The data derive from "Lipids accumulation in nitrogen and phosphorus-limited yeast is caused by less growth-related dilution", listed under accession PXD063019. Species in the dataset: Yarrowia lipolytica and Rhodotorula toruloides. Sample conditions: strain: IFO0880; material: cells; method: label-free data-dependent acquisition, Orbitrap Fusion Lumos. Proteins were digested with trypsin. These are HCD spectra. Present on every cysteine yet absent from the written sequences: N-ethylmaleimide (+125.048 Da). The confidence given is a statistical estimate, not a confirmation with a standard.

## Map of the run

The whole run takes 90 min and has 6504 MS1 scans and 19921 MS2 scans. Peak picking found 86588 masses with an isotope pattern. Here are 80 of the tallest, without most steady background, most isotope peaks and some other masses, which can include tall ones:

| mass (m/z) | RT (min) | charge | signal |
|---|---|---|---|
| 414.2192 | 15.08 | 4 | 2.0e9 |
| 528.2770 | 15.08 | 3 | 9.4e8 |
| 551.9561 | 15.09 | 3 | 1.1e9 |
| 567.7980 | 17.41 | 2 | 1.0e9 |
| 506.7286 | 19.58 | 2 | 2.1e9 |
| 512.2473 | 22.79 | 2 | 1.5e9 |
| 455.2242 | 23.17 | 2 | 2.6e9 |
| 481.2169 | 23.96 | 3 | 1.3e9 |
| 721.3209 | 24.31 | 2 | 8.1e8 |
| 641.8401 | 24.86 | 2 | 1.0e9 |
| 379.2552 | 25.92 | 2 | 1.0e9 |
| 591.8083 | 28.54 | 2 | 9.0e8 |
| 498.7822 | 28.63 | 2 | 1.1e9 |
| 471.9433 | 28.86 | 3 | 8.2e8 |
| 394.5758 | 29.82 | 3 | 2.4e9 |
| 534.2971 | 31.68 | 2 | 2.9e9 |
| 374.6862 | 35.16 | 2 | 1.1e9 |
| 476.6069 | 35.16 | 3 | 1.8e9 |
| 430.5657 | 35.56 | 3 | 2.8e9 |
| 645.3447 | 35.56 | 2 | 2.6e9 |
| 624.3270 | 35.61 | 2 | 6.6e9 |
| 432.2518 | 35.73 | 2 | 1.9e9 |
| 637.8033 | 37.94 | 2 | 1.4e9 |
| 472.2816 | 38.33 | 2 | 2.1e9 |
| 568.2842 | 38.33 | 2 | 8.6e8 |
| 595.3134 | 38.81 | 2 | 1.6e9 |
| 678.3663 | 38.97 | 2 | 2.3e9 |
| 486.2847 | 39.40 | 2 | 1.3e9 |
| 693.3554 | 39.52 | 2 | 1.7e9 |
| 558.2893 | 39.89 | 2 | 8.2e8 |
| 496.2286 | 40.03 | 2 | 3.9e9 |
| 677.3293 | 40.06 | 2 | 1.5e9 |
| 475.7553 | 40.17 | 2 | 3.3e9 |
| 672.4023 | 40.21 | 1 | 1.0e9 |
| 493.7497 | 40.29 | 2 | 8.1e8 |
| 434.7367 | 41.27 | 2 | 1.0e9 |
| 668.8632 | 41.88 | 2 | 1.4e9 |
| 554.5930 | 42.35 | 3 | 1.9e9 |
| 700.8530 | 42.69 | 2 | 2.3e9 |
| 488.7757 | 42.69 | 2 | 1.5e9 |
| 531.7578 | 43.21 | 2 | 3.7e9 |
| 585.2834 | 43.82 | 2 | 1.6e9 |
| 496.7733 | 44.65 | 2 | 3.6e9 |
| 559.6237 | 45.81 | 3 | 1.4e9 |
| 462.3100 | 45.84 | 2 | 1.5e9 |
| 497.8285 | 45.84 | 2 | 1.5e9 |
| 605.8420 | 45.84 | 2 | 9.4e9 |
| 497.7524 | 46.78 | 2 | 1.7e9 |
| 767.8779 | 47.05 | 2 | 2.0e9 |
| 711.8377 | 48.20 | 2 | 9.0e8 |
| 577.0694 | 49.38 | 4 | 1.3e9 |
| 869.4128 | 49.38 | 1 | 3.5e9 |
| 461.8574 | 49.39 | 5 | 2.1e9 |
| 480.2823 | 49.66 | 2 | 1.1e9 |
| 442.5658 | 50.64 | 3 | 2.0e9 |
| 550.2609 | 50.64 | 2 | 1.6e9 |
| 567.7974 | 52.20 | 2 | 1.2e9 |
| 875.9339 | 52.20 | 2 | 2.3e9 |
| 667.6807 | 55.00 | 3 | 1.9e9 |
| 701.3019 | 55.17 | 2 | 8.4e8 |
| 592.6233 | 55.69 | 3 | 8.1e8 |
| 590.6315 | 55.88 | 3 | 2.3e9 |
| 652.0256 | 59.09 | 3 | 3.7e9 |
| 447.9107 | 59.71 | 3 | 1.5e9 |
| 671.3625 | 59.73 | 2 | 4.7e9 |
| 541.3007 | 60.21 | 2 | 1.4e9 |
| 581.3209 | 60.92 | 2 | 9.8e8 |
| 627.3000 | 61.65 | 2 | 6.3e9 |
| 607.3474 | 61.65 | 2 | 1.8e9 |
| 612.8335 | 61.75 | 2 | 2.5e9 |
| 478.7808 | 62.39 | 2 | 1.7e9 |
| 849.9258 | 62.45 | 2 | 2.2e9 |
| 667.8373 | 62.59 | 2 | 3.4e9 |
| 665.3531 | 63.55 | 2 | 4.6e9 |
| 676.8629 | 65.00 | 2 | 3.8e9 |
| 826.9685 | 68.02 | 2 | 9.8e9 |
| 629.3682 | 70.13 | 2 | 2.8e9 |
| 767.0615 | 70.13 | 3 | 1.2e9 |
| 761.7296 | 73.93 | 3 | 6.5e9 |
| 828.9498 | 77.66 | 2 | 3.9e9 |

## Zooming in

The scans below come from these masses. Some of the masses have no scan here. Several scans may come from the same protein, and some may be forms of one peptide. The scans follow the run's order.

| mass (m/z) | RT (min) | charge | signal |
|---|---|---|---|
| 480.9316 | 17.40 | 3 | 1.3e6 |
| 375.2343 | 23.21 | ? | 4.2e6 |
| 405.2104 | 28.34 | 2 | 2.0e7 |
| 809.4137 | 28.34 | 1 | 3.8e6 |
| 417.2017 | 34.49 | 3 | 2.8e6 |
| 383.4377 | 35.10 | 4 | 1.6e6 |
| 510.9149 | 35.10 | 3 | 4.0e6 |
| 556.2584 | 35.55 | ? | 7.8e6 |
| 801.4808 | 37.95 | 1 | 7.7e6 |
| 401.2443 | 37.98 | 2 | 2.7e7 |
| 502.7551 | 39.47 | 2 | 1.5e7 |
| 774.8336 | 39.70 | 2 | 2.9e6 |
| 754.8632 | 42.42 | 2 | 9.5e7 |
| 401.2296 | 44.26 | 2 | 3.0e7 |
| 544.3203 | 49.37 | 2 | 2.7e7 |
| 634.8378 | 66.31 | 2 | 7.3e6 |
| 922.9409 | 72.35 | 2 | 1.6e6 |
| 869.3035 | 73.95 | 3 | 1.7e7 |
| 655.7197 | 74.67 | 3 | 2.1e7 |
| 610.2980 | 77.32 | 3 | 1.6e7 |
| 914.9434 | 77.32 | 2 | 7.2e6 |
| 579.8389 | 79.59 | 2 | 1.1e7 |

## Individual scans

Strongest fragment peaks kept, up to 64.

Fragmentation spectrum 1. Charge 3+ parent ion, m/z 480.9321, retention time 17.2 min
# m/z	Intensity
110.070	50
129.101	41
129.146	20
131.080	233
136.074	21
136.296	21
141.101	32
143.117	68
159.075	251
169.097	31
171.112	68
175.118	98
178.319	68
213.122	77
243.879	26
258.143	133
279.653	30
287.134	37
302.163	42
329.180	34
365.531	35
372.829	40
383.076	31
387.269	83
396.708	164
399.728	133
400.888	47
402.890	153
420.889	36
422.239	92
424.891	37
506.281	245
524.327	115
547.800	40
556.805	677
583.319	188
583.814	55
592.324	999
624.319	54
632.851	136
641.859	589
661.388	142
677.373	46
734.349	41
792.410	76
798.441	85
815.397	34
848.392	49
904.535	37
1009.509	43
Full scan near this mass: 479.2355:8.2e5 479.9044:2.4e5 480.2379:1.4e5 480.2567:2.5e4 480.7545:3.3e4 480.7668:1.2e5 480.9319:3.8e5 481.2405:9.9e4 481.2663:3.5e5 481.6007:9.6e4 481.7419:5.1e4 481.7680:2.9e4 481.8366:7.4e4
Top hit: SAVATGGVHHHLVR
Estimated confidence: 99%
Competing matches: none
Ions assigned:
mz,ion
110.070,immonium H
131.080,a2
143.117,internal AV-CO
159.075,b2
171.112,internal AV
175.118,y1
258.143,b3
287.134,internal ATGG
329.180,b4
387.269,y3
399.728,y6++
506.281,y9++
524.327,y4
547.800,y10-H2O++
556.805,y10++
583.319,y11-H2O++
583.814,y11-NH3++
592.324,y11++
632.851,y12-H2O++
641.859,y12++
661.388,y5
677.373,y13++
798.441,y6

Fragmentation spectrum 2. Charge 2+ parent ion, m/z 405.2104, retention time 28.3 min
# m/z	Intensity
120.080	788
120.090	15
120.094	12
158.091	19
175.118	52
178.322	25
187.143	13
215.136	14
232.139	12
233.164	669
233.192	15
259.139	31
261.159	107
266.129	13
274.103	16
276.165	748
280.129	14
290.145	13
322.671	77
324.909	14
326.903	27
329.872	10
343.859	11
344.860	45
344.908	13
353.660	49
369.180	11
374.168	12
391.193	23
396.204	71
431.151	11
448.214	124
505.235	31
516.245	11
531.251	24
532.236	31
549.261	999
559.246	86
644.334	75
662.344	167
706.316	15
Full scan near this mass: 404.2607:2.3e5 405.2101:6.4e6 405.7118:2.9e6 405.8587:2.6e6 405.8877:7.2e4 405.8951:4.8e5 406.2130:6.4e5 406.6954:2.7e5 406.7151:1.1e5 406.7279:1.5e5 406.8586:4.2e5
Top hit: FLTGDTR
Estimated confidence: 98%
Competing matches: none
Ions assigned:
mz,ion
120.080,immonium F
158.091,y1-NH3
175.118,y1
187.143,internal LT-CO
215.136,internal LT
233.164,a2
259.139,y2-NH3
261.159,b2
266.129,y5-H2O++
274.103,internal TGD
276.165,y2
322.671,y6-H2O++
374.168,y3-NH3
391.193,y3
396.204,precursor-H2O++
448.214,y4
516.245,b5-H2O
531.251,y5-H2O
532.236,y5-NH3
549.261,y5
644.334,y6-H2O
662.344,y6

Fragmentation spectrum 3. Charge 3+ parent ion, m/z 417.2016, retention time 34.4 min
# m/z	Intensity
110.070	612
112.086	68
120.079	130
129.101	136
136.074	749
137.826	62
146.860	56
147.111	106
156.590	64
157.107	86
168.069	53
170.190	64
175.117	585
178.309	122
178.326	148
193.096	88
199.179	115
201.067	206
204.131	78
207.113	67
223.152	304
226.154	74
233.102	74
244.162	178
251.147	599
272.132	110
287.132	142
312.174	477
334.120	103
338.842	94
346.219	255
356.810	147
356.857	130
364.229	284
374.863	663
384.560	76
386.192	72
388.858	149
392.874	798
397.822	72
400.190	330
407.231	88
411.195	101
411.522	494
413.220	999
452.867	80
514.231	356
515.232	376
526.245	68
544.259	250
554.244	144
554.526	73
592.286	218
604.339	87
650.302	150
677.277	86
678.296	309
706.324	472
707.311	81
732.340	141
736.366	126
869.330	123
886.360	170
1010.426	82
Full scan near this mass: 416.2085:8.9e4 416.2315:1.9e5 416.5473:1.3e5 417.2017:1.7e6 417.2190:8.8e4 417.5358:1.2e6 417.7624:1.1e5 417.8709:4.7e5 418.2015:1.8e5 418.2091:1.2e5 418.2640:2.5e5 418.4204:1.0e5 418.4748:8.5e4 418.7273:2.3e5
Top hit: HLLCNMTHR
Estimated confidence: 99%
Competing matches: none
Ions assigned:
mz,ion
110.070,immonium H
112.086,immonium R-NH3
156.590,y2++
157.107,y1-H2O
175.117,y1
207.113,y3++
223.152,a2
251.147,b2
312.174,y2
346.219,b3-H2O
364.229,b3
411.195,precursor-H2O+++
411.522,precursor-NH3+++
413.220,y3
526.245,y4-H2O
544.259,y4
592.286,b4
706.324,b5
869.330,y6-NH3
886.360,y6

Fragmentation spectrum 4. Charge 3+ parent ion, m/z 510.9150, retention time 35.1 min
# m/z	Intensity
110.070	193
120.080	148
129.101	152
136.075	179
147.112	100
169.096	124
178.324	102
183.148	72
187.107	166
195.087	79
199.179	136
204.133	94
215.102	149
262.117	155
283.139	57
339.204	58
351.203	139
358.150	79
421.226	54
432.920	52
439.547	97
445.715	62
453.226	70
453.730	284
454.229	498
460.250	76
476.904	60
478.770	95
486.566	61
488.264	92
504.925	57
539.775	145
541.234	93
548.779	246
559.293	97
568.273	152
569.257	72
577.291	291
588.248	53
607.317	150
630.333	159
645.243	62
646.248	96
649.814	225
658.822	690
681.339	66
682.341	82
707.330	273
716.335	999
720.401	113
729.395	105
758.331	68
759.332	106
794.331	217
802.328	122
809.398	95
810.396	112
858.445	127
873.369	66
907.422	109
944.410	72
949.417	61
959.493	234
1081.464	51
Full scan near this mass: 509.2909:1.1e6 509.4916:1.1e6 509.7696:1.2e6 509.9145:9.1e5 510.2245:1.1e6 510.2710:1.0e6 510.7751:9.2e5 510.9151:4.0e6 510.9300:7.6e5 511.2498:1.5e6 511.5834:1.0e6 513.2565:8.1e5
Top hit: VDYGHTEVAAHFGK
Estimated confidence: 99%
Competing matches: none
Ions assigned:
mz,ion
110.070,immonium H
120.080,immonium F
129.101,y1-H2O
136.075,immonium Y
147.112,y1
187.107,a2
195.087,internal GH
204.133,y2
215.102,b2
351.203,y3
358.150,internal YGH
439.547,y12+++
488.264,y4
539.775,y10-H2O++
548.779,y10++
559.293,y5
577.291,y11++
630.333,y6
649.814,y12-H2O++
658.822,y12++
707.330,y13-H2O++
716.335,y13++
729.395,y7
802.328,b7
858.445,y8
959.493,y9

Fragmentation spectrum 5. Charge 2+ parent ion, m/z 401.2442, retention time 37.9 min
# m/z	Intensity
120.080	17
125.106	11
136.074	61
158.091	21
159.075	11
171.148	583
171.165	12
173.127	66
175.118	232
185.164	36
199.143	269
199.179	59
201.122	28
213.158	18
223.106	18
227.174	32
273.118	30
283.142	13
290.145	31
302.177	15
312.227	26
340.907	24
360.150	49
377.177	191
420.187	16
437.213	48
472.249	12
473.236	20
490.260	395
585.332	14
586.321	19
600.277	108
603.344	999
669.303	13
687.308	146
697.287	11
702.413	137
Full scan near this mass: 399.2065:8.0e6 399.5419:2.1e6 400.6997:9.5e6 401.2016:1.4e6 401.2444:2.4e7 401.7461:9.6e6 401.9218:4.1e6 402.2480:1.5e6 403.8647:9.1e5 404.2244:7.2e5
Top hit: VVILSDR
Estimated confidence: 99%
Competing matches: none
Ions assigned:
mz,ion
158.091,y1-NH3
171.148,a2
173.127,internal LS-CO
175.118,y1
185.164,internal VI-CO
199.143,b2
199.179,internal IL-CO
201.122,internal LS
213.158,internal VI
227.174,internal IL
273.118,y2-NH3
290.145,y2
302.177,y5++
312.227,b3
360.150,y3-NH3
377.177,y3
472.249,y4-H2O
473.236,y4-NH3
490.260,y4
585.332,y5-H2O
586.321,y5-NH3
603.344,y5
702.413,y6

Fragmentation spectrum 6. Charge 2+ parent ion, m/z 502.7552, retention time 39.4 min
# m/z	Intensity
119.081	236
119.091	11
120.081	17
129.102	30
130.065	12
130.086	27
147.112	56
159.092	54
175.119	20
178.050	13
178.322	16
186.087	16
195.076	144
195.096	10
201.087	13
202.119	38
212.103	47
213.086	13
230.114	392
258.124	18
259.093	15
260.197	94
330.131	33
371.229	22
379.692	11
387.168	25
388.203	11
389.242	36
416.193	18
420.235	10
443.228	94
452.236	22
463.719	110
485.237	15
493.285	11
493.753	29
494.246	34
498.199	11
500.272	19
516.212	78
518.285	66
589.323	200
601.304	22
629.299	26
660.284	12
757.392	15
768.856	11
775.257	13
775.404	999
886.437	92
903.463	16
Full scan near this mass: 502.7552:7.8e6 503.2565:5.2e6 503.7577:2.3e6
Top hit: TQWAEEIK
Estimated confidence: 99%
Competing matches: none
Ions assigned:
mz,ion
129.102,y1-H2O
130.086,y1-NH3
147.112,y1
159.092,immonium W
201.087,internal AE
202.119,a2
212.103,b2-H2O
213.086,b2-NH3
230.114,b2
258.124,internal WA
259.093,internal EE
260.197,y2
330.131,internal AEE
371.229,y3-H2O
379.692,y6-NH3++
387.168,internal WAE
388.203,y6++
389.242,y3
416.193,b3
443.228,y7-H2O++
452.236,y7++
493.753,precursor-H2O++
494.246,precursor-NH3++
500.272,y4-H2O
516.212,internal WAEE
518.285,y4
589.323,y5
757.392,y6-H2O
775.404,y6
886.437,y7-NH3
903.463,y7

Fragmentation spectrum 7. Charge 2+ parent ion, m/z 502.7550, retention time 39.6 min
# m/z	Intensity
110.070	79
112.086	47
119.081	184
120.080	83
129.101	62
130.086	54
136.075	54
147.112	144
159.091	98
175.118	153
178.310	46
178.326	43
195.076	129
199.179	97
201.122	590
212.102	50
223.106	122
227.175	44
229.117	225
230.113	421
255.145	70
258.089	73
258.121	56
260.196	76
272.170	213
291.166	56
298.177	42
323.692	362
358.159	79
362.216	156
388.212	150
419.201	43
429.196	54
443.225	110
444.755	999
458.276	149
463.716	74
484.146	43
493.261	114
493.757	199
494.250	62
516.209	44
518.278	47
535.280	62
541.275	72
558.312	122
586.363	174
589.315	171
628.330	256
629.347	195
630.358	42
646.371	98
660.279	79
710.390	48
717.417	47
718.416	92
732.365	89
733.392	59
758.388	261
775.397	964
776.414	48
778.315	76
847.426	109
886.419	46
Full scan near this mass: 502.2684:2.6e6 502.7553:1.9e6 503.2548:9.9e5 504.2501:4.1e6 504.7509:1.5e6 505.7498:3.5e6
The same precursor as scan 6 and at about the same time. The peaks in common include that scan's b2, y1, y2, y4, y5 and y6.
Top hit: TQWAEEIK
Estimated confidence: 95%
Competing matches: none
Ions assigned:
mz,ion
129.101,y1-H2O
130.086,y1-NH3
147.112,y1
159.091,immonium W
212.102,b2-H2O
230.113,b2
260.196,y2
443.225,y7-H2O++
516.209,internal WAEE
518.278,y4
589.315,y5
775.397,y6
886.419,y7-NH3

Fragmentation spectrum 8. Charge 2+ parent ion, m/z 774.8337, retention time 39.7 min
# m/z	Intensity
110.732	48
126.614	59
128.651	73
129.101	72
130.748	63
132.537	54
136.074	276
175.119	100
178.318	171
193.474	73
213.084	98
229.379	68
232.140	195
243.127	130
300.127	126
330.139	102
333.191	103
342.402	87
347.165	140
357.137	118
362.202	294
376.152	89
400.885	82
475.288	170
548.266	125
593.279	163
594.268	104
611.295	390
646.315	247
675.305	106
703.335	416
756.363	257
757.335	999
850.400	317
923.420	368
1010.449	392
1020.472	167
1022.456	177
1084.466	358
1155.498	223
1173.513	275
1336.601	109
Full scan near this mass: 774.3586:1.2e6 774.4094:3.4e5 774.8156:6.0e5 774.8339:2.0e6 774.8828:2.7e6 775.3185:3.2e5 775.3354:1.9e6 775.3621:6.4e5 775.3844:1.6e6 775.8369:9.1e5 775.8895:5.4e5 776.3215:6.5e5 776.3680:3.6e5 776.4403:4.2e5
Top hit: ETYASM[Oxidation]FGPTTGDR
Estimated confidence: 99%
Competing matches: none
Ions assigned:
mz,ion
136.074,immonium Y
175.119,y1
213.084,b2-H2O
330.139,y3-NH3
347.165,y3
376.152,b3-H2O
646.315,y6
703.335,y7
850.400,y8
1020.472,y10-CH4SO
1084.466,y10
1155.498,y11

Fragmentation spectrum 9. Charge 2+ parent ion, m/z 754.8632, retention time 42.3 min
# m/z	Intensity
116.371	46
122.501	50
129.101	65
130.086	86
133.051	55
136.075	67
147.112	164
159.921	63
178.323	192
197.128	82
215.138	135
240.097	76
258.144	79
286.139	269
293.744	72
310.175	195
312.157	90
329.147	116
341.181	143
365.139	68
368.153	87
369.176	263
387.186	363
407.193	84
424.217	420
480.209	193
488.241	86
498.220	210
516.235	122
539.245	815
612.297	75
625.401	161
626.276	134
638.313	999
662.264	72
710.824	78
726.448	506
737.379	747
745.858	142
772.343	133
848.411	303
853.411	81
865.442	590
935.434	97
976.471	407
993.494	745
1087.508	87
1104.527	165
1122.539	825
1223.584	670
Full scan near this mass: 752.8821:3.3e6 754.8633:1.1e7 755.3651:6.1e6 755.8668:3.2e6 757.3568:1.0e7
Top hit: GDLTEQQVVDNYK
Estimated confidence: 99%
Competing matches: none
Ions assigned:
mz,ion
129.101,y1-H2O
130.086,y1-NH3
136.075,immonium Y
147.112,y1
197.128,internal LT-H2O
215.138,internal LT
258.144,a3
286.139,b3
310.175,y2
329.147,internal VDN
369.176,b4-H2O
387.186,b4
407.193,y3-NH3
424.217,y3
488.241,y8-H2O++
498.220,b5-H2O
539.245,y4
612.297,y10++
626.276,b6-H2O
638.313,y5
737.379,y6
745.858,precursor-H2O++
772.343,b7
848.411,y7-NH3
853.411,b8-H2O
865.442,y7
976.471,y8-NH3
993.494,y8
1104.527,y9-H2O
1122.539,y9
1223.584,y10

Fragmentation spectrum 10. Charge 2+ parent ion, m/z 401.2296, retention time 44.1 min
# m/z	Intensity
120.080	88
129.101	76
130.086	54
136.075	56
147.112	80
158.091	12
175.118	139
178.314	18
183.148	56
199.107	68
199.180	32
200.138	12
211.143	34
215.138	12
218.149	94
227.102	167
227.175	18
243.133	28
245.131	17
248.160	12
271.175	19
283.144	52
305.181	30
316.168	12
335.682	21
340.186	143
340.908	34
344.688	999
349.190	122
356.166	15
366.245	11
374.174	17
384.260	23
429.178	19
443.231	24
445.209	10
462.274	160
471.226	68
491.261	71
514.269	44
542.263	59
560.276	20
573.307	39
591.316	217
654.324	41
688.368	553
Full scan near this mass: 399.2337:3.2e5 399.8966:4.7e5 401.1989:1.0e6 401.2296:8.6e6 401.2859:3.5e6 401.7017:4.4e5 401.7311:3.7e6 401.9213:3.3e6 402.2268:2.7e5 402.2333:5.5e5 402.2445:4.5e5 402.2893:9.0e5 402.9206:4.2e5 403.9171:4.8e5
Top hit: LPEIMAK
Estimated confidence: 99%
Competing matches: none
Ions assigned:
mz,ion
129.101,y1-H2O
130.086,y1-NH3
147.112,y1
183.148,a2
199.107,internal PE-CO
200.138,y2-H2O
211.143,b2
215.138,internal EI-CO
218.149,y2
227.102,internal PE
243.133,internal EI
245.131,internal IM
316.168,internal IMA
335.682,y6-H2O++
340.186,b3
344.688,y6++
349.190,y3
374.174,internal EIM
445.209,internal EIMA
462.274,y4
471.226,internal PEIM
542.263,internal PEIMA
573.307,y5-H2O
591.316,y5
688.368,y6

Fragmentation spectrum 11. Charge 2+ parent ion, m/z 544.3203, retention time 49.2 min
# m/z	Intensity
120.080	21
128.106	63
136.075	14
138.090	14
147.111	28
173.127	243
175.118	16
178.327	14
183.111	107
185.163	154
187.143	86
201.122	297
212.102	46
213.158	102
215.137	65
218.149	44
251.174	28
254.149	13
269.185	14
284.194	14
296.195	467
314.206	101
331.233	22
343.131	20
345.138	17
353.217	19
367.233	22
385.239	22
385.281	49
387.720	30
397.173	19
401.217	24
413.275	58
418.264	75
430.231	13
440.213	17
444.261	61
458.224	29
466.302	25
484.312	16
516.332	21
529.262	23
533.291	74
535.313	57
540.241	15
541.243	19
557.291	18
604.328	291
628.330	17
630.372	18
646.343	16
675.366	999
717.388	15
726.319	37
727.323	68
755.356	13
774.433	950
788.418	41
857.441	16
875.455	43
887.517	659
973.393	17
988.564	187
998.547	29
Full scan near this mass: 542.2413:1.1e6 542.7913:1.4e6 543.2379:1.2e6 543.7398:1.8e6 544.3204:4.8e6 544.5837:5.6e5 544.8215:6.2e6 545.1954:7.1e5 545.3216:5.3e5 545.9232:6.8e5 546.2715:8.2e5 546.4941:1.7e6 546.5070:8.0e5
Top hit: VTIVAADSLAK
Estimated confidence: 99%
Competing matches: none
Ions assigned:
mz,ion
147.111,y1
173.127,a2
183.111,b2-H2O
185.163,internal IV-CO
187.143,internal TI-CO
201.122,b2
213.158,internal IV
215.137,internal TI
218.149,y2
284.194,internal IVA
296.195,b3-H2O
314.206,b3
331.233,y3
345.138,internal AADS
385.281,a4
387.720,y8++
413.275,b4
418.264,y4
444.261,y9++
466.302,b5-H2O
484.312,b5
533.291,y5
535.313,precursor-H2O++
604.328,y6
675.366,y7
774.433,y8
887.517,y9
988.564,y10

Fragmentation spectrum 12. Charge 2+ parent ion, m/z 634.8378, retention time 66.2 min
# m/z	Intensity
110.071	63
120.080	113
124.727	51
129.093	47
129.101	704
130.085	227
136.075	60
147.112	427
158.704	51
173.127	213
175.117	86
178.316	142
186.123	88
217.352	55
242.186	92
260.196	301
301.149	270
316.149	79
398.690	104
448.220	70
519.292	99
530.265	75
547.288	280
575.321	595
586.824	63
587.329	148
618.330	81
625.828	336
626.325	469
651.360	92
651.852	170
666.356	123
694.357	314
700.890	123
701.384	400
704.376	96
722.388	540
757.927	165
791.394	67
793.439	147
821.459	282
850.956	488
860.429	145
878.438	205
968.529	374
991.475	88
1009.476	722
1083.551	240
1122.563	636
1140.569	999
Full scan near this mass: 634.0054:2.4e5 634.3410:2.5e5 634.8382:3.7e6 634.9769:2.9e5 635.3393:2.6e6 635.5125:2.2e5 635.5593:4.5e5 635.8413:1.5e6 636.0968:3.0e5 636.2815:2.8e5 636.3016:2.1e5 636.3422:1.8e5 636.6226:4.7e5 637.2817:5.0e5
Top hit: KGDFVFPSMLK
Estimated confidence: 99%
Competing matches: none
Ions assigned:
mz,ion
120.080,immonium F
129.101,y1-H2O
130.085,y1-NH3
147.112,y1
186.123,b2
242.186,y2-H2O
260.196,y2
301.149,b3
448.220,b4
519.292,a5
530.265,b5-NH3
547.288,b5
575.321,y5
625.828,precursor-H2O++
626.325,precursor-NH3++
666.356,a6
694.357,b6
704.376,y6-H2O
722.388,y6
791.394,b7
821.459,y7
860.429,b8-H2O
878.438,b8
968.529,y8
991.475,b9-H2O
1009.476,b9
1083.551,y9
1122.563,b10
1140.569,y10

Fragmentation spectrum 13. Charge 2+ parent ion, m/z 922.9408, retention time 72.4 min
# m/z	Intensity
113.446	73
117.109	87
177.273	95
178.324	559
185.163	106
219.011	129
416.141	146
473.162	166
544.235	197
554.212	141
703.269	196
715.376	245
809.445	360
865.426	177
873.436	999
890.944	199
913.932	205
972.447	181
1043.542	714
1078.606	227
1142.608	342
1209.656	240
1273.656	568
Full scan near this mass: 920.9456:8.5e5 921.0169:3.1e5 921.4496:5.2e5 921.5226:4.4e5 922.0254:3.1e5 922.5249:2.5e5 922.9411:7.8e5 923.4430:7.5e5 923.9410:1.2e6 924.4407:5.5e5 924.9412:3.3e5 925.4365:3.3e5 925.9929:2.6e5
Top hit: DGDGAGVMVGLPHAFM[Oxidation]VR
Estimated confidence: 90%
Competing matches: none
Ions assigned:
mz,ion
416.141,b5
473.162,b6
703.269,b8
715.376,y13++
809.445,y7-CH4SO
865.426,y17++
873.436,y7
890.944,precursor-CH4SO++
913.932,precursor-H2O++
972.447,b11
1043.542,y9
1078.606,y10-CH4SO
1142.608,y10
1209.656,y11-CH4SO
1273.656,y11

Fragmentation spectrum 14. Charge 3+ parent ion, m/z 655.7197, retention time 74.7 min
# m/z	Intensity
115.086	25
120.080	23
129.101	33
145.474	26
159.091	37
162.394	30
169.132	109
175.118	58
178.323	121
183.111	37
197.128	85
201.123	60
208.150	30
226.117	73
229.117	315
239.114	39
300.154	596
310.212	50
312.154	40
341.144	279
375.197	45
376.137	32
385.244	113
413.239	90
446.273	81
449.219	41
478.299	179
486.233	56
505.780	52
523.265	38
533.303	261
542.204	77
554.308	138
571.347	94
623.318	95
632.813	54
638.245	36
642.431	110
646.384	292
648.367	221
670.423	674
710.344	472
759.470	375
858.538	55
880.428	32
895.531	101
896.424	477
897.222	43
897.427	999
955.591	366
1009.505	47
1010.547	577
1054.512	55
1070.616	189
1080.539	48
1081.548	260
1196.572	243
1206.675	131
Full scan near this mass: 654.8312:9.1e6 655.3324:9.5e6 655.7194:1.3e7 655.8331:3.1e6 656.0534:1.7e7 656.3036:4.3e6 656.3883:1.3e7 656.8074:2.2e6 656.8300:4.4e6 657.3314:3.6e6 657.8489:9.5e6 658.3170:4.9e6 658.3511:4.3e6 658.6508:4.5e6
Top hit: SRLTIVPQDPVILSGTLR
Estimated confidence: 98%
Competing matches: none
Ions assigned:
mz,ion
169.132,internal VP-CO
175.118,y1
183.111,internal LS-H2O
197.128,internal VP
201.123,internal LS
226.117,internal PQ
310.212,internal IVP
312.154,internal DPV
341.144,internal PQD
446.273,y4
478.299,y9++
505.780,b9++
533.303,y5
554.308,b10++
571.347,b5
642.431,a6
646.384,y6
648.367,y12++
670.423,b6
759.470,y7
858.538,y8
895.531,b8
955.591,y9
1010.547,b9
1070.616,y10
1206.675,b11

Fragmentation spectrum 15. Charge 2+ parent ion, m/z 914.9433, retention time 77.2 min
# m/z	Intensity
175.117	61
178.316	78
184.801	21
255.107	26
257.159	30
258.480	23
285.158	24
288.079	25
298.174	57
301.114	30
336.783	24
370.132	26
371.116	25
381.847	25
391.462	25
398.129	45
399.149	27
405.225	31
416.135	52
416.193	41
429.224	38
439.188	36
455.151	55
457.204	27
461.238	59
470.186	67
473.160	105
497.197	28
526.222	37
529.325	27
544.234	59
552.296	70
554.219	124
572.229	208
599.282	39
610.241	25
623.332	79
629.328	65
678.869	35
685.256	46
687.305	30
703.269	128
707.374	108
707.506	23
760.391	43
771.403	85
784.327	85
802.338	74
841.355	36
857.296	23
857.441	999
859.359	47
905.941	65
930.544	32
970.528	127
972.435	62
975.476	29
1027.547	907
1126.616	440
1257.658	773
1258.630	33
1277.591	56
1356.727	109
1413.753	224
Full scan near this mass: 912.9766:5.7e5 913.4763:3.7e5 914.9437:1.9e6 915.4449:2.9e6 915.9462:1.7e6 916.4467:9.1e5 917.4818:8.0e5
Compared with scan 13, this peptide measures about 15.99 Da lighter. The peaks in common include scan 13's b5, b6, b8 and b11. Moved by the same mass, divided by the ion's charge: that scan's y7 to 857.441, y9 to 1027.547, y10 to 1126.616, y11 to 1257.658, y13++ to 707.374.
Top hit: DGDGAGVMVGLPHAFMVR
Estimated confidence: 99%
Competing matches: none
Ions assigned:
mz,ion
175.117,y1
257.159,y2-NH3
285.158,internal GAGV
288.079,b3
301.114,internal GDGA
398.129,b5-H2O
405.225,y3
416.135,b5
455.151,b6-H2O
473.160,b6
544.234,a7
552.296,y4
554.219,b7-H2O
572.229,b7
623.332,y5
629.328,y11++
678.869,y12++
685.256,b8-H2O
703.269,b8
707.374,y13++
760.391,y6
771.403,y15++
784.327,b9-H2O
802.338,b9
841.355,b10-H2O
857.441,y7
859.359,b10
905.941,precursor-H2O++
970.528,y8
972.435,b11
1027.547,y9
1126.616,y10
1257.658,y11
1277.591,b14
1356.727,y12
1413.753,y13

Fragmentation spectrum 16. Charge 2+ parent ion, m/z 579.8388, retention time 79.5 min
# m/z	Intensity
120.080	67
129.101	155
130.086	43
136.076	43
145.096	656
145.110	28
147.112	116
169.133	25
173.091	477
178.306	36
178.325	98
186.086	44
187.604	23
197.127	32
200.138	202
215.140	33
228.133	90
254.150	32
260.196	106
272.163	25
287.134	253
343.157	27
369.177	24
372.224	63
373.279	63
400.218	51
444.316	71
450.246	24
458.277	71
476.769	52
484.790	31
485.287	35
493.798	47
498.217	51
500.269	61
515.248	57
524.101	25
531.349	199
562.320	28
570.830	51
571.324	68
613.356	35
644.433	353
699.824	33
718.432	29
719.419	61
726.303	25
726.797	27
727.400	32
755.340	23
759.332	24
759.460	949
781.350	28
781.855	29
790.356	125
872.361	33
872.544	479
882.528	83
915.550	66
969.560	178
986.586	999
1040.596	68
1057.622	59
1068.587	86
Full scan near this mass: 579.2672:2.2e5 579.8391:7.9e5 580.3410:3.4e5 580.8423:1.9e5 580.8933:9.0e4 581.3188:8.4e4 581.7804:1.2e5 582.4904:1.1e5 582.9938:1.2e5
Top hit: TANLDLSALLK
Estimated confidence: 99%
Competing matches: none
Ions assigned:
mz,ion
129.101,y1-H2O
130.086,y1-NH3
145.096,a2
147.112,y1
173.091,b2
186.086,internal AN
200.138,internal NL-CO
228.133,internal NL
260.196,y2
287.134,b3
343.157,internal NLD
372.224,a4
373.279,y3
400.218,b4
444.316,y4
484.790,y9-H2O++
485.287,y9-NH3++
493.798,y9++
498.217,b5-NH3
515.248,b5
531.349,y5
570.830,precursor-H2O++
571.324,precursor-NH3++
644.433,y6
759.460,y7
872.544,y8
969.560,y9-NH3
986.586,y9
1040.596,y10-NH3
1057.622,y10

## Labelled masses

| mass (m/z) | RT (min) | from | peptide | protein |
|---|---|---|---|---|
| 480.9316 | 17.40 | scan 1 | SAVATGGVHHHLVR | Glutamate synthase [NADH] (A0A0K3CF34) |
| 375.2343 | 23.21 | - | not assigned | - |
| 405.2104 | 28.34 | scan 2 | FLTGDTR | Glutamate synthase [NADH] (A0A0K3CF34) |
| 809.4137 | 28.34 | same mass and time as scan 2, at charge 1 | FLTGDTR | Glutamate synthase [NADH] (A0A0K3CF34) |
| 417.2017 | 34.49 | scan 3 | HLLCNMTHR | Glutamate synthase [NADH] (A0A0K3CF34) |
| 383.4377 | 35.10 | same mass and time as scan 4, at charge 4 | VDYGHTEVAAHFGK | Glutamate synthase [NADH] (A0A0K3CF34) |
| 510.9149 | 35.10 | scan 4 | VDYGHTEVAAHFGK | Glutamate synthase [NADH] (A0A0K3CF34) |
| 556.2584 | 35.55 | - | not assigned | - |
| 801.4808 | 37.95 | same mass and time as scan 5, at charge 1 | VVILSDR | Glutamate synthase [NADH] (A0A0K3CF34) |
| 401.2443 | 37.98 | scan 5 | VVILSDR | Glutamate synthase [NADH] (A0A0K3CF34) |
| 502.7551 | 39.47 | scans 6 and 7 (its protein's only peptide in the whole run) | TQWAEEIK | Putative membrane protein (A0A2T0A7A0) (rests on one peptide) |
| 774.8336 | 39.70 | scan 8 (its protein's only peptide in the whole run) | ETYASM[Oxidation]FGPTTGDR | urease (A0A0K3CR89) (rests on one peptide) |
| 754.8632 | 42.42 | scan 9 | GDLTEQQVVDNYK | Glutamate synthase [NADH] (A0A0K3CF34) |
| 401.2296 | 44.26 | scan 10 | LPEIMAK | Glutamate synthase [NADH] (A0A0K3CF34) |
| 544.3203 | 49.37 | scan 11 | VTIVAADSLAK | E3 ubiquitin-protein ligase (A0A511KGY4) |
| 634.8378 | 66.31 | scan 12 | KGDFVFPSMLK | linoleate 8R-lipoxygenase (A0A0K3CJB8) |
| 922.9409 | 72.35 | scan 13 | DGDGAGVMVGLPHAFM[Oxidation]VR | Glutamate synthase [NADH] (A0A0K3CF34) |
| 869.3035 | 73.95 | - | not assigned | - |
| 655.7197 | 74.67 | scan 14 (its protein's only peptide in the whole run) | SRLTIVPQDPVILSGTLR | ATP-binding cassette transporter (A0A2T0ABQ6) (rests on one peptide) |
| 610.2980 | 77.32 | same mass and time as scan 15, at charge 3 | DGDGAGVMVGLPHAFMVR | Glutamate synthase [NADH] (A0A0K3CF34) |
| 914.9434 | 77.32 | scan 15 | DGDGAGVMVGLPHAFMVR | Glutamate synthase [NADH] (A0A0K3CF34) |
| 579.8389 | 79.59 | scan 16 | TANLDLSALLK | Glutamate synthase [NADH] (A0A0K3CF34) |

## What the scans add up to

- Scans 1, 2, 3, 4, 5, 9, 10, 13, 15 and 16: 9 peptides of Glutamate synthase [NADH] (FGENESH: predicted gene_8.25, A0A0K3CF34). These scans cover residues 101-109, 118-135, 524-530, 709-715, 726-739, 792-804, 1292-1302, 1991-2004 and 2130-2136 of its 2169 residues.